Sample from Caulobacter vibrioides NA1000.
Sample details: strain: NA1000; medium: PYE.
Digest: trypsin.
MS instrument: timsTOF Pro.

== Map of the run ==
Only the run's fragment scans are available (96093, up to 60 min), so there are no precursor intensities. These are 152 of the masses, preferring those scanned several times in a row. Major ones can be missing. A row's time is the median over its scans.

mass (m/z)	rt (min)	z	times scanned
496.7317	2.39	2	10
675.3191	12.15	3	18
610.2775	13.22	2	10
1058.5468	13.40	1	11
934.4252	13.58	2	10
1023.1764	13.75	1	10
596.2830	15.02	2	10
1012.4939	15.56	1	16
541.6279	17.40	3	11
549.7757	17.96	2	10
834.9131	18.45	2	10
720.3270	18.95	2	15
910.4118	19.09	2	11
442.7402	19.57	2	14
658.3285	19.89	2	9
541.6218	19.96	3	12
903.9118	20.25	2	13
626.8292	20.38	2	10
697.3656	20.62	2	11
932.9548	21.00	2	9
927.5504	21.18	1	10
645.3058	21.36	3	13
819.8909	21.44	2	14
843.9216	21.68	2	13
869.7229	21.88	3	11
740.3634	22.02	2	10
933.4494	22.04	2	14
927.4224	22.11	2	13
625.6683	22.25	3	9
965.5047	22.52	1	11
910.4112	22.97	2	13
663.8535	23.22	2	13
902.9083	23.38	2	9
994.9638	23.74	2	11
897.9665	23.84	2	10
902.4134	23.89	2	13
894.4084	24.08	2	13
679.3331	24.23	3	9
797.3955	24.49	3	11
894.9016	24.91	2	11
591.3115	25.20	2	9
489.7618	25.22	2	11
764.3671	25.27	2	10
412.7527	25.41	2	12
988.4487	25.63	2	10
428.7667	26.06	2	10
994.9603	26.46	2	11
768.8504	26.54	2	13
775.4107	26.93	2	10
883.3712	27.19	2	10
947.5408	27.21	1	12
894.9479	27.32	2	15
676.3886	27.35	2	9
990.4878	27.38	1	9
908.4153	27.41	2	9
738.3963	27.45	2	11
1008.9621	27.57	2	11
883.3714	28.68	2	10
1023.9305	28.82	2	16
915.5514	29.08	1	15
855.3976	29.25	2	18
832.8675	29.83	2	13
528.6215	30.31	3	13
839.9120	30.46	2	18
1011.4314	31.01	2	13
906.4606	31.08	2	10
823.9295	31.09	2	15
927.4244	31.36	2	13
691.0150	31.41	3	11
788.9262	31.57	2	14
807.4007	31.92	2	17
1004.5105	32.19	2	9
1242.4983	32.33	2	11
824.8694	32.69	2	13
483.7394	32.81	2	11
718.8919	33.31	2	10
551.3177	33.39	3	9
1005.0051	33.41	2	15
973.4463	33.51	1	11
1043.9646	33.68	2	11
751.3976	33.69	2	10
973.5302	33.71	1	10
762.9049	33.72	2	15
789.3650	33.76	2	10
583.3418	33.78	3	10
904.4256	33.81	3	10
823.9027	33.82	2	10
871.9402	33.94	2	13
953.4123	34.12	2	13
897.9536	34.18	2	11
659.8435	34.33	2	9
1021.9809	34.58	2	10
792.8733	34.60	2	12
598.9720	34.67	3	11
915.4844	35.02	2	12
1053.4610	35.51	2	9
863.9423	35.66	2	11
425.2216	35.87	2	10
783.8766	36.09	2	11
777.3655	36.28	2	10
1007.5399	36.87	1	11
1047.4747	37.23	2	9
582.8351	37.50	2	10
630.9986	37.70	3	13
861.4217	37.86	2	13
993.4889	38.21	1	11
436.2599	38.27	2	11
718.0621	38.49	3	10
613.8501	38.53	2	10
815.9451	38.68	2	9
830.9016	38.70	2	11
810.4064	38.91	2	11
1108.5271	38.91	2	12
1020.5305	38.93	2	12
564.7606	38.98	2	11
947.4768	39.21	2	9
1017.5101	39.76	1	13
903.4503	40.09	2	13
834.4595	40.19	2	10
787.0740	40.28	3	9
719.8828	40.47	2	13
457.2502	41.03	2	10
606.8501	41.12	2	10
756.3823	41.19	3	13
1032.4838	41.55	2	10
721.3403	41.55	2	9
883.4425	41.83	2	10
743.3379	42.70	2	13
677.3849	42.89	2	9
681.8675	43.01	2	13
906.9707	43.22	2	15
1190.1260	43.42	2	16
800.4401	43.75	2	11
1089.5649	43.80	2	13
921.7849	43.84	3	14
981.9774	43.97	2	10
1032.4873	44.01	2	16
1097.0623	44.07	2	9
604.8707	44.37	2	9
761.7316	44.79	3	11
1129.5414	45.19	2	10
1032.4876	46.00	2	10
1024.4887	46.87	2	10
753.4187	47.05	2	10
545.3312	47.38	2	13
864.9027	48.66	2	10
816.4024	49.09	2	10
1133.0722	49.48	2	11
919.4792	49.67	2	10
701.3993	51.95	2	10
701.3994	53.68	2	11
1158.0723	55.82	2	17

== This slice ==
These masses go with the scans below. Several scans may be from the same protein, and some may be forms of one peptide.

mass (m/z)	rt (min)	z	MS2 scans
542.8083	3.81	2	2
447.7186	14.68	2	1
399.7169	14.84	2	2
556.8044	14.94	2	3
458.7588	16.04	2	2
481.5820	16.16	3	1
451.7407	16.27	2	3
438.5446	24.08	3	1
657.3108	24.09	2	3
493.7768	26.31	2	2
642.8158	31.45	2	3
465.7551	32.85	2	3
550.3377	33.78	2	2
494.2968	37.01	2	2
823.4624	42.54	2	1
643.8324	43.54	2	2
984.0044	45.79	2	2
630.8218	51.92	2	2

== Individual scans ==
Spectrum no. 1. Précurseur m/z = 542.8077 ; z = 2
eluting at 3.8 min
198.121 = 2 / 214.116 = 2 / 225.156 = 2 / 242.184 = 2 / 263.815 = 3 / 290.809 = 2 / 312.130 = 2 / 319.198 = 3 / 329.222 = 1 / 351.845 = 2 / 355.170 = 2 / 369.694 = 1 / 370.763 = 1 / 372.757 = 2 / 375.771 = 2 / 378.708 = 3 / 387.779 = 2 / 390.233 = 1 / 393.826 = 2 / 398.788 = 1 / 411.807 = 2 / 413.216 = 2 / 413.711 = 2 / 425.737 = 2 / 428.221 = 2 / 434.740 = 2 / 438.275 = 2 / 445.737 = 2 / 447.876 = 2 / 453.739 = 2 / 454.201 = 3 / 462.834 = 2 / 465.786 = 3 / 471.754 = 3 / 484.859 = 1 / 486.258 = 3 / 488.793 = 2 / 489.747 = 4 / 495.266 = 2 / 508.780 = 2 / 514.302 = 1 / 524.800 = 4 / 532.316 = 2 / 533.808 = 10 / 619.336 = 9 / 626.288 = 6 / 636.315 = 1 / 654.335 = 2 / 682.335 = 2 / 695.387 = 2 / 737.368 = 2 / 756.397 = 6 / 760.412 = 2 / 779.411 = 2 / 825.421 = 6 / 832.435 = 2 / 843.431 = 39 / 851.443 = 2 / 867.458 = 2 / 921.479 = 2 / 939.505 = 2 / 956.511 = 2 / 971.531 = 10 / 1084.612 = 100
Annotation: 319.198 = y_3 | 390.233 = y_4 | 532.316 = y_6 | 619.336 = y_7 | 756.397 = y_8 | 378.708 = y_8^2 | 843.431 = y_9 | 971.531 = y_10 | 486.258 = y_10^2 | 242.184 = b_2 | 329.222 = b_3 | 695.387 = b_7 | 867.458 = b_9 | 514.302 = y_6-18 | 369.694 = y_8-18^2 | 825.421 = y_9-18 | 413.216 = y_9-18^2 | 413.711 = y_9-17^2 | 225.156 = b_2-17 | 921.479 = b_10-17 | 533.808 = p-18^2 | 1084.612 = p | 312.130 = int(SHS)
Shortlist:
1. LKSHSAAATAK, 99%

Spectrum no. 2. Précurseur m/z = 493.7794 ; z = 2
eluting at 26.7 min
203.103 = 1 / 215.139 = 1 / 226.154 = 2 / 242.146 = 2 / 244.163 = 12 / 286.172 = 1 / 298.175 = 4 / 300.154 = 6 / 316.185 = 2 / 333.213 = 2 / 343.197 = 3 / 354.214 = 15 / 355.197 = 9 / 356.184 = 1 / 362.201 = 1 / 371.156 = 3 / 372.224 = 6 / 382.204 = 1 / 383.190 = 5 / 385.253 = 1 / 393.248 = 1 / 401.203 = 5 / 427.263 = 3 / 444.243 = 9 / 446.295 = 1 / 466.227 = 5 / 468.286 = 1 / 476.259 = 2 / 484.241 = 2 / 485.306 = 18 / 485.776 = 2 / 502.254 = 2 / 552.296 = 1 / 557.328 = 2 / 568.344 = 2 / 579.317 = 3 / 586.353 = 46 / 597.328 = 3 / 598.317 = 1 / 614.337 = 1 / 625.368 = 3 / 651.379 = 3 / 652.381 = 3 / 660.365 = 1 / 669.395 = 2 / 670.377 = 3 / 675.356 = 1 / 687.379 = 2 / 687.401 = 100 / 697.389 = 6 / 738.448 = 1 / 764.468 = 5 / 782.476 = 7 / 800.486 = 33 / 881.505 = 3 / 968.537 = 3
Annotation: 244.163 = y_2 | 372.224 = y_3 | 485.306 = y_4 | 586.353 = y_5 | 687.401 = y_6 | 800.486 = y_7 | 300.154 = b_3 | 401.203 = b_4 | 502.254 = b_5 | 226.154 = y_2-18 | 354.214 = y_3-18 | 355.197 = y_3-17 | 468.286 = y_4-17 | 568.344 = y_5-18 | 669.395 = y_6-18 | 670.377 = y_6-17 | 782.476 = y_7-18 | 427.263 = y_8-18^2 | 383.190 = b_4-18 | 484.241 = b_5-18 | 597.328 = b_6-18 | 203.103 = int(TT) | 215.139 = int(LT) | 298.175 = int(LTT-18) | 316.185 = int(LTT) | 343.197 = int(TLQ) | 444.243 = int(TTLQ)
Shortlist:
1. DALTTLQPK, 99%

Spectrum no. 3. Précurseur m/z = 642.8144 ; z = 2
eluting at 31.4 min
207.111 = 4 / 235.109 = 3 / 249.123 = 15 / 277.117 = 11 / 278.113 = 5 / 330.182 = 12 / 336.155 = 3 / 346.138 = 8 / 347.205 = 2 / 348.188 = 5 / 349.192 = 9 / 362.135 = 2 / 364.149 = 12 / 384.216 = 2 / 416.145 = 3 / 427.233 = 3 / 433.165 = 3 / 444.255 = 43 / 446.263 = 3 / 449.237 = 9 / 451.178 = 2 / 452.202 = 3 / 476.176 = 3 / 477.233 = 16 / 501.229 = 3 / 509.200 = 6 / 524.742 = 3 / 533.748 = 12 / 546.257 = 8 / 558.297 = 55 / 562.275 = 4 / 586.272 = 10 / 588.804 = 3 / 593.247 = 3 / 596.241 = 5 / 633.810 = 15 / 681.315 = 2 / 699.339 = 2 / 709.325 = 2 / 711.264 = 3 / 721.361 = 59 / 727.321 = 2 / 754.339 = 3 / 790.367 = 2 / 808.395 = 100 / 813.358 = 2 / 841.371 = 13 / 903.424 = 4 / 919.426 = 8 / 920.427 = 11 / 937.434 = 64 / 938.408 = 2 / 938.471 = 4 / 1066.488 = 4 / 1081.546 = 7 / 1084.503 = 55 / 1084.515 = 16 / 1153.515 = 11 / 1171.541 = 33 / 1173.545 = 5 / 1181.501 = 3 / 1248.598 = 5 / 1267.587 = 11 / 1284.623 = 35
Annotation: 347.205 = y_3 | 444.255 = y_4 | 558.297 = y_5 | 721.361 = y_6 | 808.395 = y_7 | 937.434 = y_8 | 1084.503 = y_9 | 1171.541 = y_10 | 586.272 = y_10^2 | 348.188 = b_3 | 477.233 = b_4 | 727.321 = b_6 | 841.371 = b_7 | 427.233 = y_4-17 | 919.426 = y_8-18 | 1066.488 = y_9-18 | 533.748 = y_9-18^2 | 1153.515 = y_10-18 | 330.182 = b_3-18 | 546.257 = b_5-18 | 449.237 = a_4 | 633.810 = p-18^2 | 1284.623 = p | 249.123 = int(FE-28) | 277.117 = int(FE) | 278.113 = int(YN) | 346.138 = int(SFE-18) | 364.149 = int(SFE) | 451.178 = int(SFES)
Shortlist:
1. LSFESYNPATR, 99%

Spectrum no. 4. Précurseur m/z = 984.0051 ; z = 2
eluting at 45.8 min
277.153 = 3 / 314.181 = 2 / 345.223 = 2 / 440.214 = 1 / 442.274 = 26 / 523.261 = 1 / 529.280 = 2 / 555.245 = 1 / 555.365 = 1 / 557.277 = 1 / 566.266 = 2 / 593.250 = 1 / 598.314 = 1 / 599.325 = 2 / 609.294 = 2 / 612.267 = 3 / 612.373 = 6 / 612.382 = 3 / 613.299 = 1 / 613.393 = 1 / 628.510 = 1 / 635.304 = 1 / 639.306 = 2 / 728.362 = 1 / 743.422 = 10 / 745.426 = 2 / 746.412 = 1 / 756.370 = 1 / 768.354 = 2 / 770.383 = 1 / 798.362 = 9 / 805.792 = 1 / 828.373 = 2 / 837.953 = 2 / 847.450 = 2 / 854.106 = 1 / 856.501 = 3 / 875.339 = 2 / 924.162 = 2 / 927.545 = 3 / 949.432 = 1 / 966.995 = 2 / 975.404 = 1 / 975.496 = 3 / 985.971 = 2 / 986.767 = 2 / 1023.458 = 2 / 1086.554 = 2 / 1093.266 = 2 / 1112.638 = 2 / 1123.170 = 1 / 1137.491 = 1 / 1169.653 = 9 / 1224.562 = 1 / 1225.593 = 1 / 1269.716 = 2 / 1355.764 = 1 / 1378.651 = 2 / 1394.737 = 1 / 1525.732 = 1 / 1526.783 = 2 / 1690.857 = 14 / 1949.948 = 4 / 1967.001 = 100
Annotation: 345.223 = y_3 | 442.274 = y_4 | 555.365 = y_5 | 612.382 = y_6 | 743.422 = y_7 | 856.501 = y_8 | 927.545 = y_9 | 1112.638 = y_11 | 1169.653 = y_12 | 1355.764 = y_14 | 1690.857 = y_17 | 277.153 = b_2 | 440.214 = b_3 | 555.245 = b_4 | 612.267 = b_5 | 798.362 = b_7 | 1525.732 = b_15 | 1394.737 = y_15-18 | 1023.458 = b_10-17 | 975.496 = p-17^2 | 1967.001 = p
Shortlist:
1. LYYN[Deamidated]GSVGGQAIMGIPAVR, 99%

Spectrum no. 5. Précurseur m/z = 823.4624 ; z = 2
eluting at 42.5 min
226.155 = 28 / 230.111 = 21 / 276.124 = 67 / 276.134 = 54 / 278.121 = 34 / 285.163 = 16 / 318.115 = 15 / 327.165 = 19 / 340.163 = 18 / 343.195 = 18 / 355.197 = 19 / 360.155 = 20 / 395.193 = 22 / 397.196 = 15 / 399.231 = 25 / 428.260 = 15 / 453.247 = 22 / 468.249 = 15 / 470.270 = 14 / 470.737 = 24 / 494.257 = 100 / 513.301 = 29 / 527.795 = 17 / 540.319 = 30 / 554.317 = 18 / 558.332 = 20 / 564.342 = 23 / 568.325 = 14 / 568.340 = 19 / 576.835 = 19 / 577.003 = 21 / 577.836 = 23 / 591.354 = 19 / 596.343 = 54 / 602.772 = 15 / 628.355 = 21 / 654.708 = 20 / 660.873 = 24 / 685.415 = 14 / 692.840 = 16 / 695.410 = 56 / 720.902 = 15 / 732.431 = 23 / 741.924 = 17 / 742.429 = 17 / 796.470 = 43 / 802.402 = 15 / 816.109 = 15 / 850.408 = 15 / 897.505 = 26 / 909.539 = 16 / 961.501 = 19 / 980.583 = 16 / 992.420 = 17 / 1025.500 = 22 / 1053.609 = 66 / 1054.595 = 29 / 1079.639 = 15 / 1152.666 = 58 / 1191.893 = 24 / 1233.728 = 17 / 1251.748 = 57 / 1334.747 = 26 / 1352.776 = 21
Annotation: 395.193 = y_3 | 494.257 = y_4 | 961.501 = y_9 | 685.415 = b_7 | 897.505 = b_9 | 1053.609 = b_11 | 1152.666 = b_12 | 576.835 = b_12^2 | 1251.748 = b_13 | 1352.776 = b_14 | 276.134 = y_2-18 | 628.355 = y_12-18^2 | 355.197 = b_4-18 | 568.325 = b_12-17^2 | 1233.728 = b_13-18 | 468.249 = int(PDGVV)
Shortlist:
1. ATVTALKPDGVVVTQF, 80%

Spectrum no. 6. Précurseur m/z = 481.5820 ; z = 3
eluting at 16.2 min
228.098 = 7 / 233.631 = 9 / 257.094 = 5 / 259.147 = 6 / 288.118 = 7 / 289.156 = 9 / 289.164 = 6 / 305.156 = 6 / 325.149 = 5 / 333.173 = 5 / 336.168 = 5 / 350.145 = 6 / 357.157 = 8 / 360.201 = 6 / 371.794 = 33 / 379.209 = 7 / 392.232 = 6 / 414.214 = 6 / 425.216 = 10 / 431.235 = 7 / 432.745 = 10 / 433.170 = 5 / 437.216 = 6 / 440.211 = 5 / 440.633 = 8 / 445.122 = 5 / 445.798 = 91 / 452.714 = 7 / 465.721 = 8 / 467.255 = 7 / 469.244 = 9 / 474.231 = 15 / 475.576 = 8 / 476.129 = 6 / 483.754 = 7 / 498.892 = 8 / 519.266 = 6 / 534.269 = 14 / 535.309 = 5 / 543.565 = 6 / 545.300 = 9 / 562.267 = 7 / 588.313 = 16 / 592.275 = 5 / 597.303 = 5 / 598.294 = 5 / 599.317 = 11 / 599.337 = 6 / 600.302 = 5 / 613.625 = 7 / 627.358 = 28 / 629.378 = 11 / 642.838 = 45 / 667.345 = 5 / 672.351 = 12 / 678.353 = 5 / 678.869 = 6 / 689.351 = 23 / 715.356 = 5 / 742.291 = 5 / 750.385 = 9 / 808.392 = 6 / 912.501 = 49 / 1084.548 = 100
Annotation: 289.164 = y_3 | 360.201 = y_4 | 431.235 = y_5 | 627.358 = y_7 | 392.232 = y_8^2 | 912.501 = y_9 | 1084.548 = y_11 | 599.317 = y_12^2 | 642.838 = y_13^2 | 678.353 = y_14^2 | 414.214 = y_5-17 | 534.269 = y_11-17^2 | 228.098 = b_3-18 | 597.303 = b_13-18^2 | 475.576 = p-18^3
Shortlist:
1. SASLGDERPVAAGGR, 99%

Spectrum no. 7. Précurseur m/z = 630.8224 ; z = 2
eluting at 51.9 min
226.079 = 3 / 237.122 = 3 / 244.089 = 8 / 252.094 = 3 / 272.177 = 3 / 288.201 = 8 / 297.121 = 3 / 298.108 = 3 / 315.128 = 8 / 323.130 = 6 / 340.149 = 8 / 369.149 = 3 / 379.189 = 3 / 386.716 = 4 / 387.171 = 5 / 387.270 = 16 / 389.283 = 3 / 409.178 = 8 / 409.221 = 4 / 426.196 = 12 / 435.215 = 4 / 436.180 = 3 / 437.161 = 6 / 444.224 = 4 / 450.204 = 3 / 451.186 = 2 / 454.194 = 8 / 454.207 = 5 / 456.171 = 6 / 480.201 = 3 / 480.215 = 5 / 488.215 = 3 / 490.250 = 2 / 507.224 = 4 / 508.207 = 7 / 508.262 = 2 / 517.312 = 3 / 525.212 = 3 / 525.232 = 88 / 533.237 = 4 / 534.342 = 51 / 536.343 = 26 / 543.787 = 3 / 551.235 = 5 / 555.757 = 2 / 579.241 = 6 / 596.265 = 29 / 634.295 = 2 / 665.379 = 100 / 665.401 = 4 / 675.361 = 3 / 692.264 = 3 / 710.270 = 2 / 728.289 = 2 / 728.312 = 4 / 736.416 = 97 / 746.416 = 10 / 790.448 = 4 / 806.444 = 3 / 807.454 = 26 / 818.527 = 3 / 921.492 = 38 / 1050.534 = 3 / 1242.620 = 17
Annotation: 288.201 = y_2 | 387.270 = y_3 | 534.342 = y_4 | 665.379 = y_5 | 736.416 = y_6 | 807.454 = y_7 | 921.492 = y_8 | 1050.534 = y_9 | 340.149 = b_3 | 454.194 = b_4 | 525.232 = b_5 | 596.265 = b_6 | 517.312 = y_4-17 | 436.180 = b_4-18 | 437.161 = b_4-17 | 507.224 = b_5-18 | 508.207 = b_5-17 | 579.241 = b_6-17 | 710.270 = b_7-17 | 426.196 = a_4 | 315.128 = int(ENA)
Shortlist:
1. [Gln->pyro-Glu]-QVENAAMFVLR, 99%

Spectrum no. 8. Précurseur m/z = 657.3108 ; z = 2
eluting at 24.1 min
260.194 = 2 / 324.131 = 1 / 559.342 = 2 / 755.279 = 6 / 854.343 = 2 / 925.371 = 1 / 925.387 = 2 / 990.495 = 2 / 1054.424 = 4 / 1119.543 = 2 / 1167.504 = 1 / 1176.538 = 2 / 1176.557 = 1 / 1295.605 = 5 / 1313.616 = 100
Annotation: 260.194 = y_2 | 559.342 = y_5 | 990.495 = y_10 | 1119.543 = y_11 | 1176.557 = y_12 | 324.131 = b_3 | 755.279 = b_8 | 854.343 = b_9 | 925.387 = b_10 | 1054.424 = b_11 | 1167.504 = b_12 | 1313.616 = p
Shortlist:
1. HGEGGMADVAELK, 99%

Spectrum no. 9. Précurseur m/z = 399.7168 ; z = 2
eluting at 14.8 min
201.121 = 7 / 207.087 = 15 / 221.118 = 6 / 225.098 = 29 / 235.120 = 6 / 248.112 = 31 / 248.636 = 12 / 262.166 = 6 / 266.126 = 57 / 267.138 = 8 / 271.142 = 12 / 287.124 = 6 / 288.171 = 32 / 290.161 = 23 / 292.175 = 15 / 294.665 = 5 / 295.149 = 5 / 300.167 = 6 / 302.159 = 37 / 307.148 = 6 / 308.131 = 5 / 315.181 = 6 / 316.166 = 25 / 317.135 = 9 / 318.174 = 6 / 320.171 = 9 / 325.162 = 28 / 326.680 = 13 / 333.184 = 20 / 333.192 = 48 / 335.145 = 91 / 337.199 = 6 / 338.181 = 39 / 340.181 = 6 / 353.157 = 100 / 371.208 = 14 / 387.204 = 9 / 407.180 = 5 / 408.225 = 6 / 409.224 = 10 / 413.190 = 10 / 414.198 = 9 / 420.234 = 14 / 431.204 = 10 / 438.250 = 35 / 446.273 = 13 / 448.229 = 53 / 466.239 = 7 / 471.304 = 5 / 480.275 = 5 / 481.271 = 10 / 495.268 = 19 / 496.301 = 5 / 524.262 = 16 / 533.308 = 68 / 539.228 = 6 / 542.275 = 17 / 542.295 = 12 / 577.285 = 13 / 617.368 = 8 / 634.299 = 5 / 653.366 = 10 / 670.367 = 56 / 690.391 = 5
Annotation: 333.192 = y_2 | 446.273 = y_3 | 533.308 = y_4 | 670.367 = y_5 | 371.208 = y_6^2 | 266.126 = b_3 | 353.157 = b_4 | 466.239 = b_5 | 315.181 = y_2-18 | 316.166 = y_2-17 | 326.680 = y_5-18^2 | 248.112 = b_3-18 | 335.145 = b_4-18 | 448.229 = b_5-18 | 325.162 = a_4 | 207.087 = int(HS-18) | 225.098 = int(HS) | 320.171 = int(HSI-18) | 338.181 = int(HSI) | 387.204 = int(SIW) | 524.262 = int(HSIW)
Shortlist:
1. GAHSIWK, 99%

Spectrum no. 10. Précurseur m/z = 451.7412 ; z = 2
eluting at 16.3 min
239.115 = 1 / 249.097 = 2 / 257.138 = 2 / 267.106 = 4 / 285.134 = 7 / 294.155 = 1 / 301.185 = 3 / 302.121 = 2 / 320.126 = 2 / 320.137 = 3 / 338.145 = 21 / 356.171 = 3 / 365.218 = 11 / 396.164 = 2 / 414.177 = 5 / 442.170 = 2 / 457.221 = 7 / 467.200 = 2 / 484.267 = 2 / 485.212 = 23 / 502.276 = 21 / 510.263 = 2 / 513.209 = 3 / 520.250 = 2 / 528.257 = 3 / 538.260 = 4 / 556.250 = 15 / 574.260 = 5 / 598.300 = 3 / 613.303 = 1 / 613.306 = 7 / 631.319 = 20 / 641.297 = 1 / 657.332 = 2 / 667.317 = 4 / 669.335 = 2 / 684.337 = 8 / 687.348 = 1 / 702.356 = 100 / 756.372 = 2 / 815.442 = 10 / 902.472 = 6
Annotation: 365.218 = y_3 | 502.276 = y_4 | 631.319 = y_5 | 702.356 = y_6 | 815.442 = y_7 | 538.260 = b_5 | 756.372 = b_7 | 484.267 = y_4-18 | 613.306 = y_5-18 | 520.250 = b_5-18 | 667.317 = b_6-18 | 510.263 = a_5 | 902.472 = p | 239.115 = int(EH-28) | 249.097 = int(EH-18) | 257.138 = int(HF-28) | 267.106 = int(EH) | 285.134 = int(HF) | 320.137 = int(AEH-18) | 338.145 = int(AEH) | 356.171 = int(HFA) | 396.164 = int(EHF-18) | 414.177 = int(EHF) | 485.212 = int(AEHF)
Shortlist:
1. SLAEHFAK, 99%

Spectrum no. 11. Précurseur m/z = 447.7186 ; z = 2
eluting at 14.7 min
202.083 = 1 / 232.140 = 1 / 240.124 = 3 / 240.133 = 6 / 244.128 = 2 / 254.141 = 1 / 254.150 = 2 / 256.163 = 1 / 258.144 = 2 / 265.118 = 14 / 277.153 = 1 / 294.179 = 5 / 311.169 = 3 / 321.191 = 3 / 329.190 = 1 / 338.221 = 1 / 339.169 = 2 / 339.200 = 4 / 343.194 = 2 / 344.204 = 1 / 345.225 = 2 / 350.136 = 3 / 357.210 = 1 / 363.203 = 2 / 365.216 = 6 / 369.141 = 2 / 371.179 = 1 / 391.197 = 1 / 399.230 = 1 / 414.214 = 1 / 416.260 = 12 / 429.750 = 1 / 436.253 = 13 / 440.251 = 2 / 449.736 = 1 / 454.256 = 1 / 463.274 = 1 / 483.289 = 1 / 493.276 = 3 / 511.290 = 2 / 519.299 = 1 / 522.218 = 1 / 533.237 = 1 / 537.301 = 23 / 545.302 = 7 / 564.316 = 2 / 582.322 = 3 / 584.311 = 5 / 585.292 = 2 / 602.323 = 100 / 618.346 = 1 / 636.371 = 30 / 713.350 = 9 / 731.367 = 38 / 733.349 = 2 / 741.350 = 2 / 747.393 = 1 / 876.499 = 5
Annotation: 232.140 = y_2 | 345.225 = y_3 | 416.260 = y_4 | 545.302 = y_5 | 602.323 = y_6 | 731.367 = y_7 | 350.136 = b_3 | 399.230 = y_4-17 | 584.311 = y_6-18 | 585.292 = y_6-17 | 713.350 = y_7-18 | 265.118 = a_2
Shortlist:
1. YEGEALGR, 99%
Likely co-fragmented peptide: EKVTAAFK, 2+, precursor 447.26. Ions: 258.144 = b_2 | 294.179 = y_2 | 357.210 = b_3 | 365.216 = y_3 | 436.253 = y_4 | 537.301 = y_5 | 636.371 = y_6

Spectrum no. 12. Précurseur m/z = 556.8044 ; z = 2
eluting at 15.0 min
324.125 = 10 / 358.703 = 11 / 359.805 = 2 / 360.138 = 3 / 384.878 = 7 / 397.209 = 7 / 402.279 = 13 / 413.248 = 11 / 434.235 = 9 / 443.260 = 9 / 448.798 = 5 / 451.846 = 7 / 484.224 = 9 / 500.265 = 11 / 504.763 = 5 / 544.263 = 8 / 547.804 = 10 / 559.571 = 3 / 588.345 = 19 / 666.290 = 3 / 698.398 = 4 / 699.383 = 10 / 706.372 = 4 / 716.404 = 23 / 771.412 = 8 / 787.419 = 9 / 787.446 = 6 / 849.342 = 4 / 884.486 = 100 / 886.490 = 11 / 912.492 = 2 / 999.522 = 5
Annotation: 402.279 = y_3 | 588.345 = y_5 | 716.404 = y_6 | 358.703 = y_6^2 | 787.446 = y_7 | 884.486 = y_8 | 999.522 = y_9 | 500.265 = y_9^2 | 397.209 = b_4 | 698.398 = y_6-18 | 699.383 = y_6-17 | 434.235 = y_8-17^2 | 547.804 = p-18^2
Shortlist:
1. LDPAQADKVR, 99%

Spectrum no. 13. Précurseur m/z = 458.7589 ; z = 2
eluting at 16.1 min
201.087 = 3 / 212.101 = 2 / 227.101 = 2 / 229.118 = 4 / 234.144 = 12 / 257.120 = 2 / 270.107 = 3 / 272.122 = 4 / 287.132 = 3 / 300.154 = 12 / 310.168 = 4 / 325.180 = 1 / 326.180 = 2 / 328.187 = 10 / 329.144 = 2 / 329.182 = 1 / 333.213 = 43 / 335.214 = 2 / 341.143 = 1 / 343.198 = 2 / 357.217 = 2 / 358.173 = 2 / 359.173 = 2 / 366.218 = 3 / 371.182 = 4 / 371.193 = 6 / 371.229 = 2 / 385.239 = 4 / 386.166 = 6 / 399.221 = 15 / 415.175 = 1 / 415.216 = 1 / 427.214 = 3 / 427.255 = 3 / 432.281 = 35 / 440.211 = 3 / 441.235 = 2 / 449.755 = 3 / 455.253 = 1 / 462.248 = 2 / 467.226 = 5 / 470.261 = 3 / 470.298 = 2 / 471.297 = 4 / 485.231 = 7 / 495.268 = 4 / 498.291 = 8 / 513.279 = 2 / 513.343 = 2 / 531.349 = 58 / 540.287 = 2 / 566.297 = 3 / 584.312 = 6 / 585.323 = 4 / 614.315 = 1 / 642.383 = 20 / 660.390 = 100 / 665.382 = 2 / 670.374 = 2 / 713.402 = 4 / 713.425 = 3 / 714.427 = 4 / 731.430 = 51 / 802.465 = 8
Annotation: 234.144 = y_2 | 333.213 = y_3 | 432.281 = y_4 | 531.349 = y_5 | 660.390 = y_6 | 731.430 = y_7 | 366.218 = y_7^2 | 802.465 = y_8 | 257.120 = b_4 | 386.166 = b_5 | 485.231 = b_6 | 513.343 = y_5-18 | 642.383 = y_6-18 | 713.425 = y_7-18 | 357.217 = y_7-18^2 | 467.226 = b_6-18 | 566.297 = b_7-18 | 358.173 = a_5 | 449.755 = p-18^2 | 201.087 = int(AE) | 229.118 = int(EV) | 272.122 = int(AAE) | 300.154 = int(AEV) | 328.187 = int(EVV) | 329.144 = int(GAAE) | 371.193 = int(AAEV) | 399.221 = int(AEVV) | 427.255 = int(EVVV)
Shortlist:
1. GGAAEVVVSK, 99%

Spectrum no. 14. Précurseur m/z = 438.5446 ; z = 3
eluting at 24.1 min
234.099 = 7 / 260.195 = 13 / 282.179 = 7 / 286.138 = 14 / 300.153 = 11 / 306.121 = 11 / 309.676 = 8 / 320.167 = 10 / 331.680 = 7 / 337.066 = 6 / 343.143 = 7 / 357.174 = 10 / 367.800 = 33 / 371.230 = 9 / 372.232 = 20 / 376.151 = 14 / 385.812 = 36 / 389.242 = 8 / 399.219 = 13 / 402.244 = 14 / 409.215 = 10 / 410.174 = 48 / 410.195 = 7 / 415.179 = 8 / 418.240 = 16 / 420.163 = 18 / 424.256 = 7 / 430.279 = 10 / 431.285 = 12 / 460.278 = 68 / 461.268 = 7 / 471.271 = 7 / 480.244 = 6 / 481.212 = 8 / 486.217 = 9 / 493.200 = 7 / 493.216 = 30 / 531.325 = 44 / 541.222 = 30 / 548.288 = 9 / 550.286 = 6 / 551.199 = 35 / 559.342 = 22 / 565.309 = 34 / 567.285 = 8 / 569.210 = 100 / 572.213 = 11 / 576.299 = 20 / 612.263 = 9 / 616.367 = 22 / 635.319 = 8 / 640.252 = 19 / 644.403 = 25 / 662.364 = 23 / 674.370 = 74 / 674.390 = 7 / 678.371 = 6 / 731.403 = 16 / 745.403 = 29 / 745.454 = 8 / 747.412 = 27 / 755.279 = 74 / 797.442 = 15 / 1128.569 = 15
The same neutral mass as scan 8, in a different charge state and at about the same time. The peaks in common include that scan's b_8, y_2 and y_5.
Annotation: 260.195 = y_2 | 389.242 = y_3 | 460.278 = y_4 | 559.342 = y_5 | 674.370 = y_6 | 745.403 = y_7 | 569.210 = b_6 | 640.252 = b_7 | 755.279 = b_8 | 371.230 = y_3-18 | 306.121 = b_3-18 | 420.163 = b_5-18 | 551.199 = b_6-18 | 286.138 = int(ADV) | 300.153 = int(VAE) | 357.174 = int(ADVA) | 415.179 = int(DVAE)
Shortlist:
1. HGEGGMADVAELK, 99%

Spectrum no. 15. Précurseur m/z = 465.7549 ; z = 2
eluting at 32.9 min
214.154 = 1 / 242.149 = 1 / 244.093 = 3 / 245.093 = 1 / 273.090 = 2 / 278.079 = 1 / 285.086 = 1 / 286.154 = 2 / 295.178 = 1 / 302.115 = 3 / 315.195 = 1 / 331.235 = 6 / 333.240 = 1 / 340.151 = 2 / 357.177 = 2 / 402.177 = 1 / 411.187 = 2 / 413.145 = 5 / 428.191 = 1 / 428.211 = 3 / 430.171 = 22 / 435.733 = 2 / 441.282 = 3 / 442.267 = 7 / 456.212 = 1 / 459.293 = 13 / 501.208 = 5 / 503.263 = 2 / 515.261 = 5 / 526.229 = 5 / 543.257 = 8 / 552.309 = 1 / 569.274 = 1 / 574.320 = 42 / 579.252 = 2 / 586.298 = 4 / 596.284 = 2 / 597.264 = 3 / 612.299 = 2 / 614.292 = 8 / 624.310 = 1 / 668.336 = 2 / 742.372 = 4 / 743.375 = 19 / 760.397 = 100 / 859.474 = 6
Annotation: 331.235 = y_3 | 459.293 = y_4 | 574.320 = y_5 | 760.397 = y_6 | 859.474 = y_7 | 441.282 = y_4-18 | 442.267 = y_4-17 | 743.375 = y_6-17 | 214.154 = int(QL-28) | 242.149 = int(QL) | 244.093 = int(DQ) | 286.154 = int(VW) | 302.115 = int(WD) | 357.177 = int(DQL) | 430.171 = int(WDQ) | 543.257 = int(WDQL)
Shortlist:
1. AVWDQLAK, 99%

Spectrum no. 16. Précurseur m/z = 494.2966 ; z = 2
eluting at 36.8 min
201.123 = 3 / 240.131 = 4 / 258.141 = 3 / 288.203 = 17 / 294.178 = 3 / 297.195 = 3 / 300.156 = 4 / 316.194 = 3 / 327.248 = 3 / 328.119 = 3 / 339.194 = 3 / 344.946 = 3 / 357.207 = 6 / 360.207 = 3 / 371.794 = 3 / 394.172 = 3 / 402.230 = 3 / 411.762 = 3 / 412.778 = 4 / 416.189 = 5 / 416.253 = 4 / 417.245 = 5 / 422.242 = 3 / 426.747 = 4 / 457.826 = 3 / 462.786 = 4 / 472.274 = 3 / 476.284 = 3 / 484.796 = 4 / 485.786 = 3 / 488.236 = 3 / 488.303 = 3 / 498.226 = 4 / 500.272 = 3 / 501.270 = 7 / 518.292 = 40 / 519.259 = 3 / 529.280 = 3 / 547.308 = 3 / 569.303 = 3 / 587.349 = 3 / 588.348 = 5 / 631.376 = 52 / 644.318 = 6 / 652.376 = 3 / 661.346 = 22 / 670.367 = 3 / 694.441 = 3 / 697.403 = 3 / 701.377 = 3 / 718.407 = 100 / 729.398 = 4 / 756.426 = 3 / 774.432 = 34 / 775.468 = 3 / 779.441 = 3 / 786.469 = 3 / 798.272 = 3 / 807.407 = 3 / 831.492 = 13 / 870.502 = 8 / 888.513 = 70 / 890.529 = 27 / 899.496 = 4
Annotation: 288.203 = y_2 | 417.245 = y_3 | 518.292 = y_4 | 631.376 = y_5 | 316.194 = y_5^2 | 718.407 = y_6 | 831.492 = y_7 | 416.253 = y_7^2 | 888.513 = y_8 | 501.270 = y_4-17 | 701.377 = y_6-17 | 870.502 = y_8-18 | 201.123 = int(LS)
Shortlist:
1. VGLSLTEIR, 99%

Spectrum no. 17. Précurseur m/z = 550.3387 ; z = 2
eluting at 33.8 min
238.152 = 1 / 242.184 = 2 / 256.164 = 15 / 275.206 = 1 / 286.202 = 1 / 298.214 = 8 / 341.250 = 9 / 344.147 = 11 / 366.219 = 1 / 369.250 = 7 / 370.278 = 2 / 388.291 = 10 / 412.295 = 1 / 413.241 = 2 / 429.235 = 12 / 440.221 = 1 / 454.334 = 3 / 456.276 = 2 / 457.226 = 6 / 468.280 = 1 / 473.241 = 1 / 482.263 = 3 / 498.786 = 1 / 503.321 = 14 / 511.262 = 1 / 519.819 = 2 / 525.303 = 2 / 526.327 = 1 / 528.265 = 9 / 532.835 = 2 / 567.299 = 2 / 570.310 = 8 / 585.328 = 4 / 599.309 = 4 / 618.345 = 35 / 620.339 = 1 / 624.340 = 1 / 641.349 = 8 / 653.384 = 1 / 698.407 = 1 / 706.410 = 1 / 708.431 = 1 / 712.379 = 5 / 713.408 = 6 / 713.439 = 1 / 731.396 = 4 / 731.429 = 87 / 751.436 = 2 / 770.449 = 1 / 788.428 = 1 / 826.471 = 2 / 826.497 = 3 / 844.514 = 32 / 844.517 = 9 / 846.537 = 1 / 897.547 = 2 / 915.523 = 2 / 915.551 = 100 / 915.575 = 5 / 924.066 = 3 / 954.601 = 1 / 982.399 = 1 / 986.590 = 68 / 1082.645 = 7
Annotation: 275.206 = y_2 | 388.291 = y_3 | 503.321 = y_4 | 618.345 = y_5 | 731.429 = y_6 | 366.219 = y_6^2 | 844.514 = y_7 | 915.551 = y_8 | 986.590 = y_9 | 256.164 = b_3 | 369.250 = b_4 | 712.379 = b_7 | 370.278 = y_3-18 | 826.497 = y_7-18 | 897.547 = y_8-18 | 238.152 = b_3-18 | 468.280 = b_9-18^2 | 242.184 = int(LK) | 298.214 = int(AIL) | 344.147 = int(LDD) | 413.241 = int(AILD) | 457.226 = int(ILDD)
Shortlist:
1. LAAILDDLKK, 99%

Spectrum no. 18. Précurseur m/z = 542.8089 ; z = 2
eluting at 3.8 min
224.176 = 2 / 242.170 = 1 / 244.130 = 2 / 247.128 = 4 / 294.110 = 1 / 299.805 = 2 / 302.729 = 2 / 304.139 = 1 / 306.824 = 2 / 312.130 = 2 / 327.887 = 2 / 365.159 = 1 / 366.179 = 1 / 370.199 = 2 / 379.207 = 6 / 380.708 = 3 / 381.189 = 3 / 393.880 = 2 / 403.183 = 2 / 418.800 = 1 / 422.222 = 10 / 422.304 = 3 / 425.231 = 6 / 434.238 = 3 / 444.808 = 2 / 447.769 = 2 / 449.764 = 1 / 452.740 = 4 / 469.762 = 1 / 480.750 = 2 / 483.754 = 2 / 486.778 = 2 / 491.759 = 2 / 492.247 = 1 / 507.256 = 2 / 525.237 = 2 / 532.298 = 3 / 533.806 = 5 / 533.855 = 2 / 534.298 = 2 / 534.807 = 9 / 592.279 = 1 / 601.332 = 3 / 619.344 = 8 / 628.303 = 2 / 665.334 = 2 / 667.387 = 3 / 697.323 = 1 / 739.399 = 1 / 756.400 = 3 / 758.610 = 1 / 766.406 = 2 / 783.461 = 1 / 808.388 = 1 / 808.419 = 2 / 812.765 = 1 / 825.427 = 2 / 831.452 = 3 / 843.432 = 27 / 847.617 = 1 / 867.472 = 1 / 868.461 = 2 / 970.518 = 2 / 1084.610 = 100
Same precursor as scan 1 and at about the same time. Shared peaks include scan 1's b_9, y_7, y_8 and y_9.
Annotation: 619.344 = y_7 | 756.400 = y_8 | 843.432 = y_9 | 422.222 = y_9^2 | 867.472 = b_9 | 434.238 = b_9^2 | 469.762 = b_10^2 | 601.332 = y_7-18 | 825.427 = y_9-18 | 224.176 = b_2-18 | 425.231 = b_9-18^2 | 533.806 = p-18^2 | 534.298 = p-17^2 | 1084.610 = p | 244.130 = int(AAT) | 312.130 = int(SHS)
Shortlist:
1. LKSHSAAATAK, 99%

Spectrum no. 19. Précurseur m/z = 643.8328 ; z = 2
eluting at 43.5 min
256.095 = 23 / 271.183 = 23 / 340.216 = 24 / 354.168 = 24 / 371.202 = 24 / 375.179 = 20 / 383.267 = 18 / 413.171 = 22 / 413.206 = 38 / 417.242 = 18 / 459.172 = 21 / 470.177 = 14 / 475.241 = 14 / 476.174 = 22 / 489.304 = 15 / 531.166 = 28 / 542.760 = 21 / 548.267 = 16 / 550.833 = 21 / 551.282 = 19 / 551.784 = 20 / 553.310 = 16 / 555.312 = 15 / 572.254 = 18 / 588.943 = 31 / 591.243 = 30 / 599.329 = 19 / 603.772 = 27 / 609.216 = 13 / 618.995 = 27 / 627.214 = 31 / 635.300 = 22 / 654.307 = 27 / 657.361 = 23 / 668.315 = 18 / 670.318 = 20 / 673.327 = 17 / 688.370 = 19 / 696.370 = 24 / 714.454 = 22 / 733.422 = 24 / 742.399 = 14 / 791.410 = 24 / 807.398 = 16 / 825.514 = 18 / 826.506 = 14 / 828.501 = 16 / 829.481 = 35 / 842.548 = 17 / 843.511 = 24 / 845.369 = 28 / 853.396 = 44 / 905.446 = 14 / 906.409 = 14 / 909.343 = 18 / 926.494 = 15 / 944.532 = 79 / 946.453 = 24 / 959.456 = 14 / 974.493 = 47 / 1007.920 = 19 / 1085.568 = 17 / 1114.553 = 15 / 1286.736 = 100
Annotation: 417.242 = y_3 | 714.454 = y_6 | 828.501 = y_7 | 459.172 = b_4 | 926.494 = y_8-17 | 627.214 = b_6-17 | 853.396 = b_8-17
Shortlist:
1. DDIDNALIELR, 90%

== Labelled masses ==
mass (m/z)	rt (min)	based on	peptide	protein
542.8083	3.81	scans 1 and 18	LKSHSAAATAK	hpf
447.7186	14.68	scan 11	YEGEALGR	Adenosine 5'-monophosphoramidase (A0A0H3CAT7)
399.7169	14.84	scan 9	GAHSIWK	Molybdopterin-guanine dinucleotide biosynthesis protein A (A0A0H3C9I1)
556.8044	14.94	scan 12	LDPAQADKVR	ATP phosphoribosyltransferase regulatory subunit (A0A0H3CDV1)
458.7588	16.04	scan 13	GGAAEVVVSK	hpf
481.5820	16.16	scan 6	SASLGDERPVAAGGR	ATP phosphoribosyltransferase regulatory subunit (A0A0H3CDV1)
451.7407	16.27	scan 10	SLAEHFAK	Molybdopterin-guanine dinucleotide biosynthesis protein A (A0A0H3C9I1)
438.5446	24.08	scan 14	HGEGGMADVAELK	Adenosine 5'-monophosphoramidase (A0A0H3CAT7)
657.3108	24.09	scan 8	HGEGGMADVAELK	Adenosine 5'-monophosphoramidase (A0A0H3CAT7)
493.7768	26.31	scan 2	DALTTLQPK	Molybdopterin-guanine dinucleotide biosynthesis protein A (A0A0H3C9I1)
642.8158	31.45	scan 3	LSFESYNPATR	Molybdopterin-guanine dinucleotide biosynthesis protein A (A0A0H3C9I1)
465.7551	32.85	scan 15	AVWDQLAK	Molybdopterin-guanine dinucleotide biosynthesis protein A (A0A0H3C9I1)
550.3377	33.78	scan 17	LAAILDDLKK	Molybdopterin-guanine dinucleotide biosynthesis protein A (A0A0H3C9I1)
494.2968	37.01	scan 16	VGLSLTEIR	MerR-family transcriptional regulator (A0A0H3C4F7)
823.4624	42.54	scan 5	ATVTALKPDGVVVTQF (uncertain)	Adenosine 5'-monophosphoramidase (A0A0H3CAT7), if the peptide is right
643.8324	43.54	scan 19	DDIDNALIELR	MerR-family transcriptional regulator (A0A0H3C4F7)
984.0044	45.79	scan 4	LYYN[Deamidated]GSVGGQAIMGIPAVR	Molybdopterin-guanine dinucleotide biosynthesis protein A (A0A0H3C9I1)
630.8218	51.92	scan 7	[Gln->pyro-Glu]-QVENAAMFVLR	hpf

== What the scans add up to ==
- Scans 1, 7, 13 and 18: 3 peptides of Ribosome hibernation promoting factor (hpf, A0A0H3CE34). These scans cover residues 35-44 and 94-115 of its 208 residues.
- Scans 2, 3, 4, 9, 10, 15 and 17: 7 peptides of Molybdopterin-guanine dinucleotide biosynthesis protein A (CCNA_02098, A0A0H3C9I1). These scans cover residues 39-49, 56-65, 98-105, 142-150, 172-197 and 256-263 of its 298 residues.
- Scans 6 and 12: 2 peptides of ATP phosphoribosyltransferase regulatory subunit (CCNA_03627, A0A0H3CDV1). These scans cover residues 258-267 and 340-354 of its 386 residues.
- Scans 8, 11 and 14: 2 peptides of Adenosine 5'-monophosphoramidase (CCNA_02555, A0A0H3CAT7). These scans cover residues 114-134 of its 144 residues. Scan 5 may belong here too.
- Scans 16 and 19: 2 peptides of MerR-family transcriptional regulator (CCNA_00079, A0A0H3C4F7). These scans cover residues 64-72 and 107-117 of its 159 residues.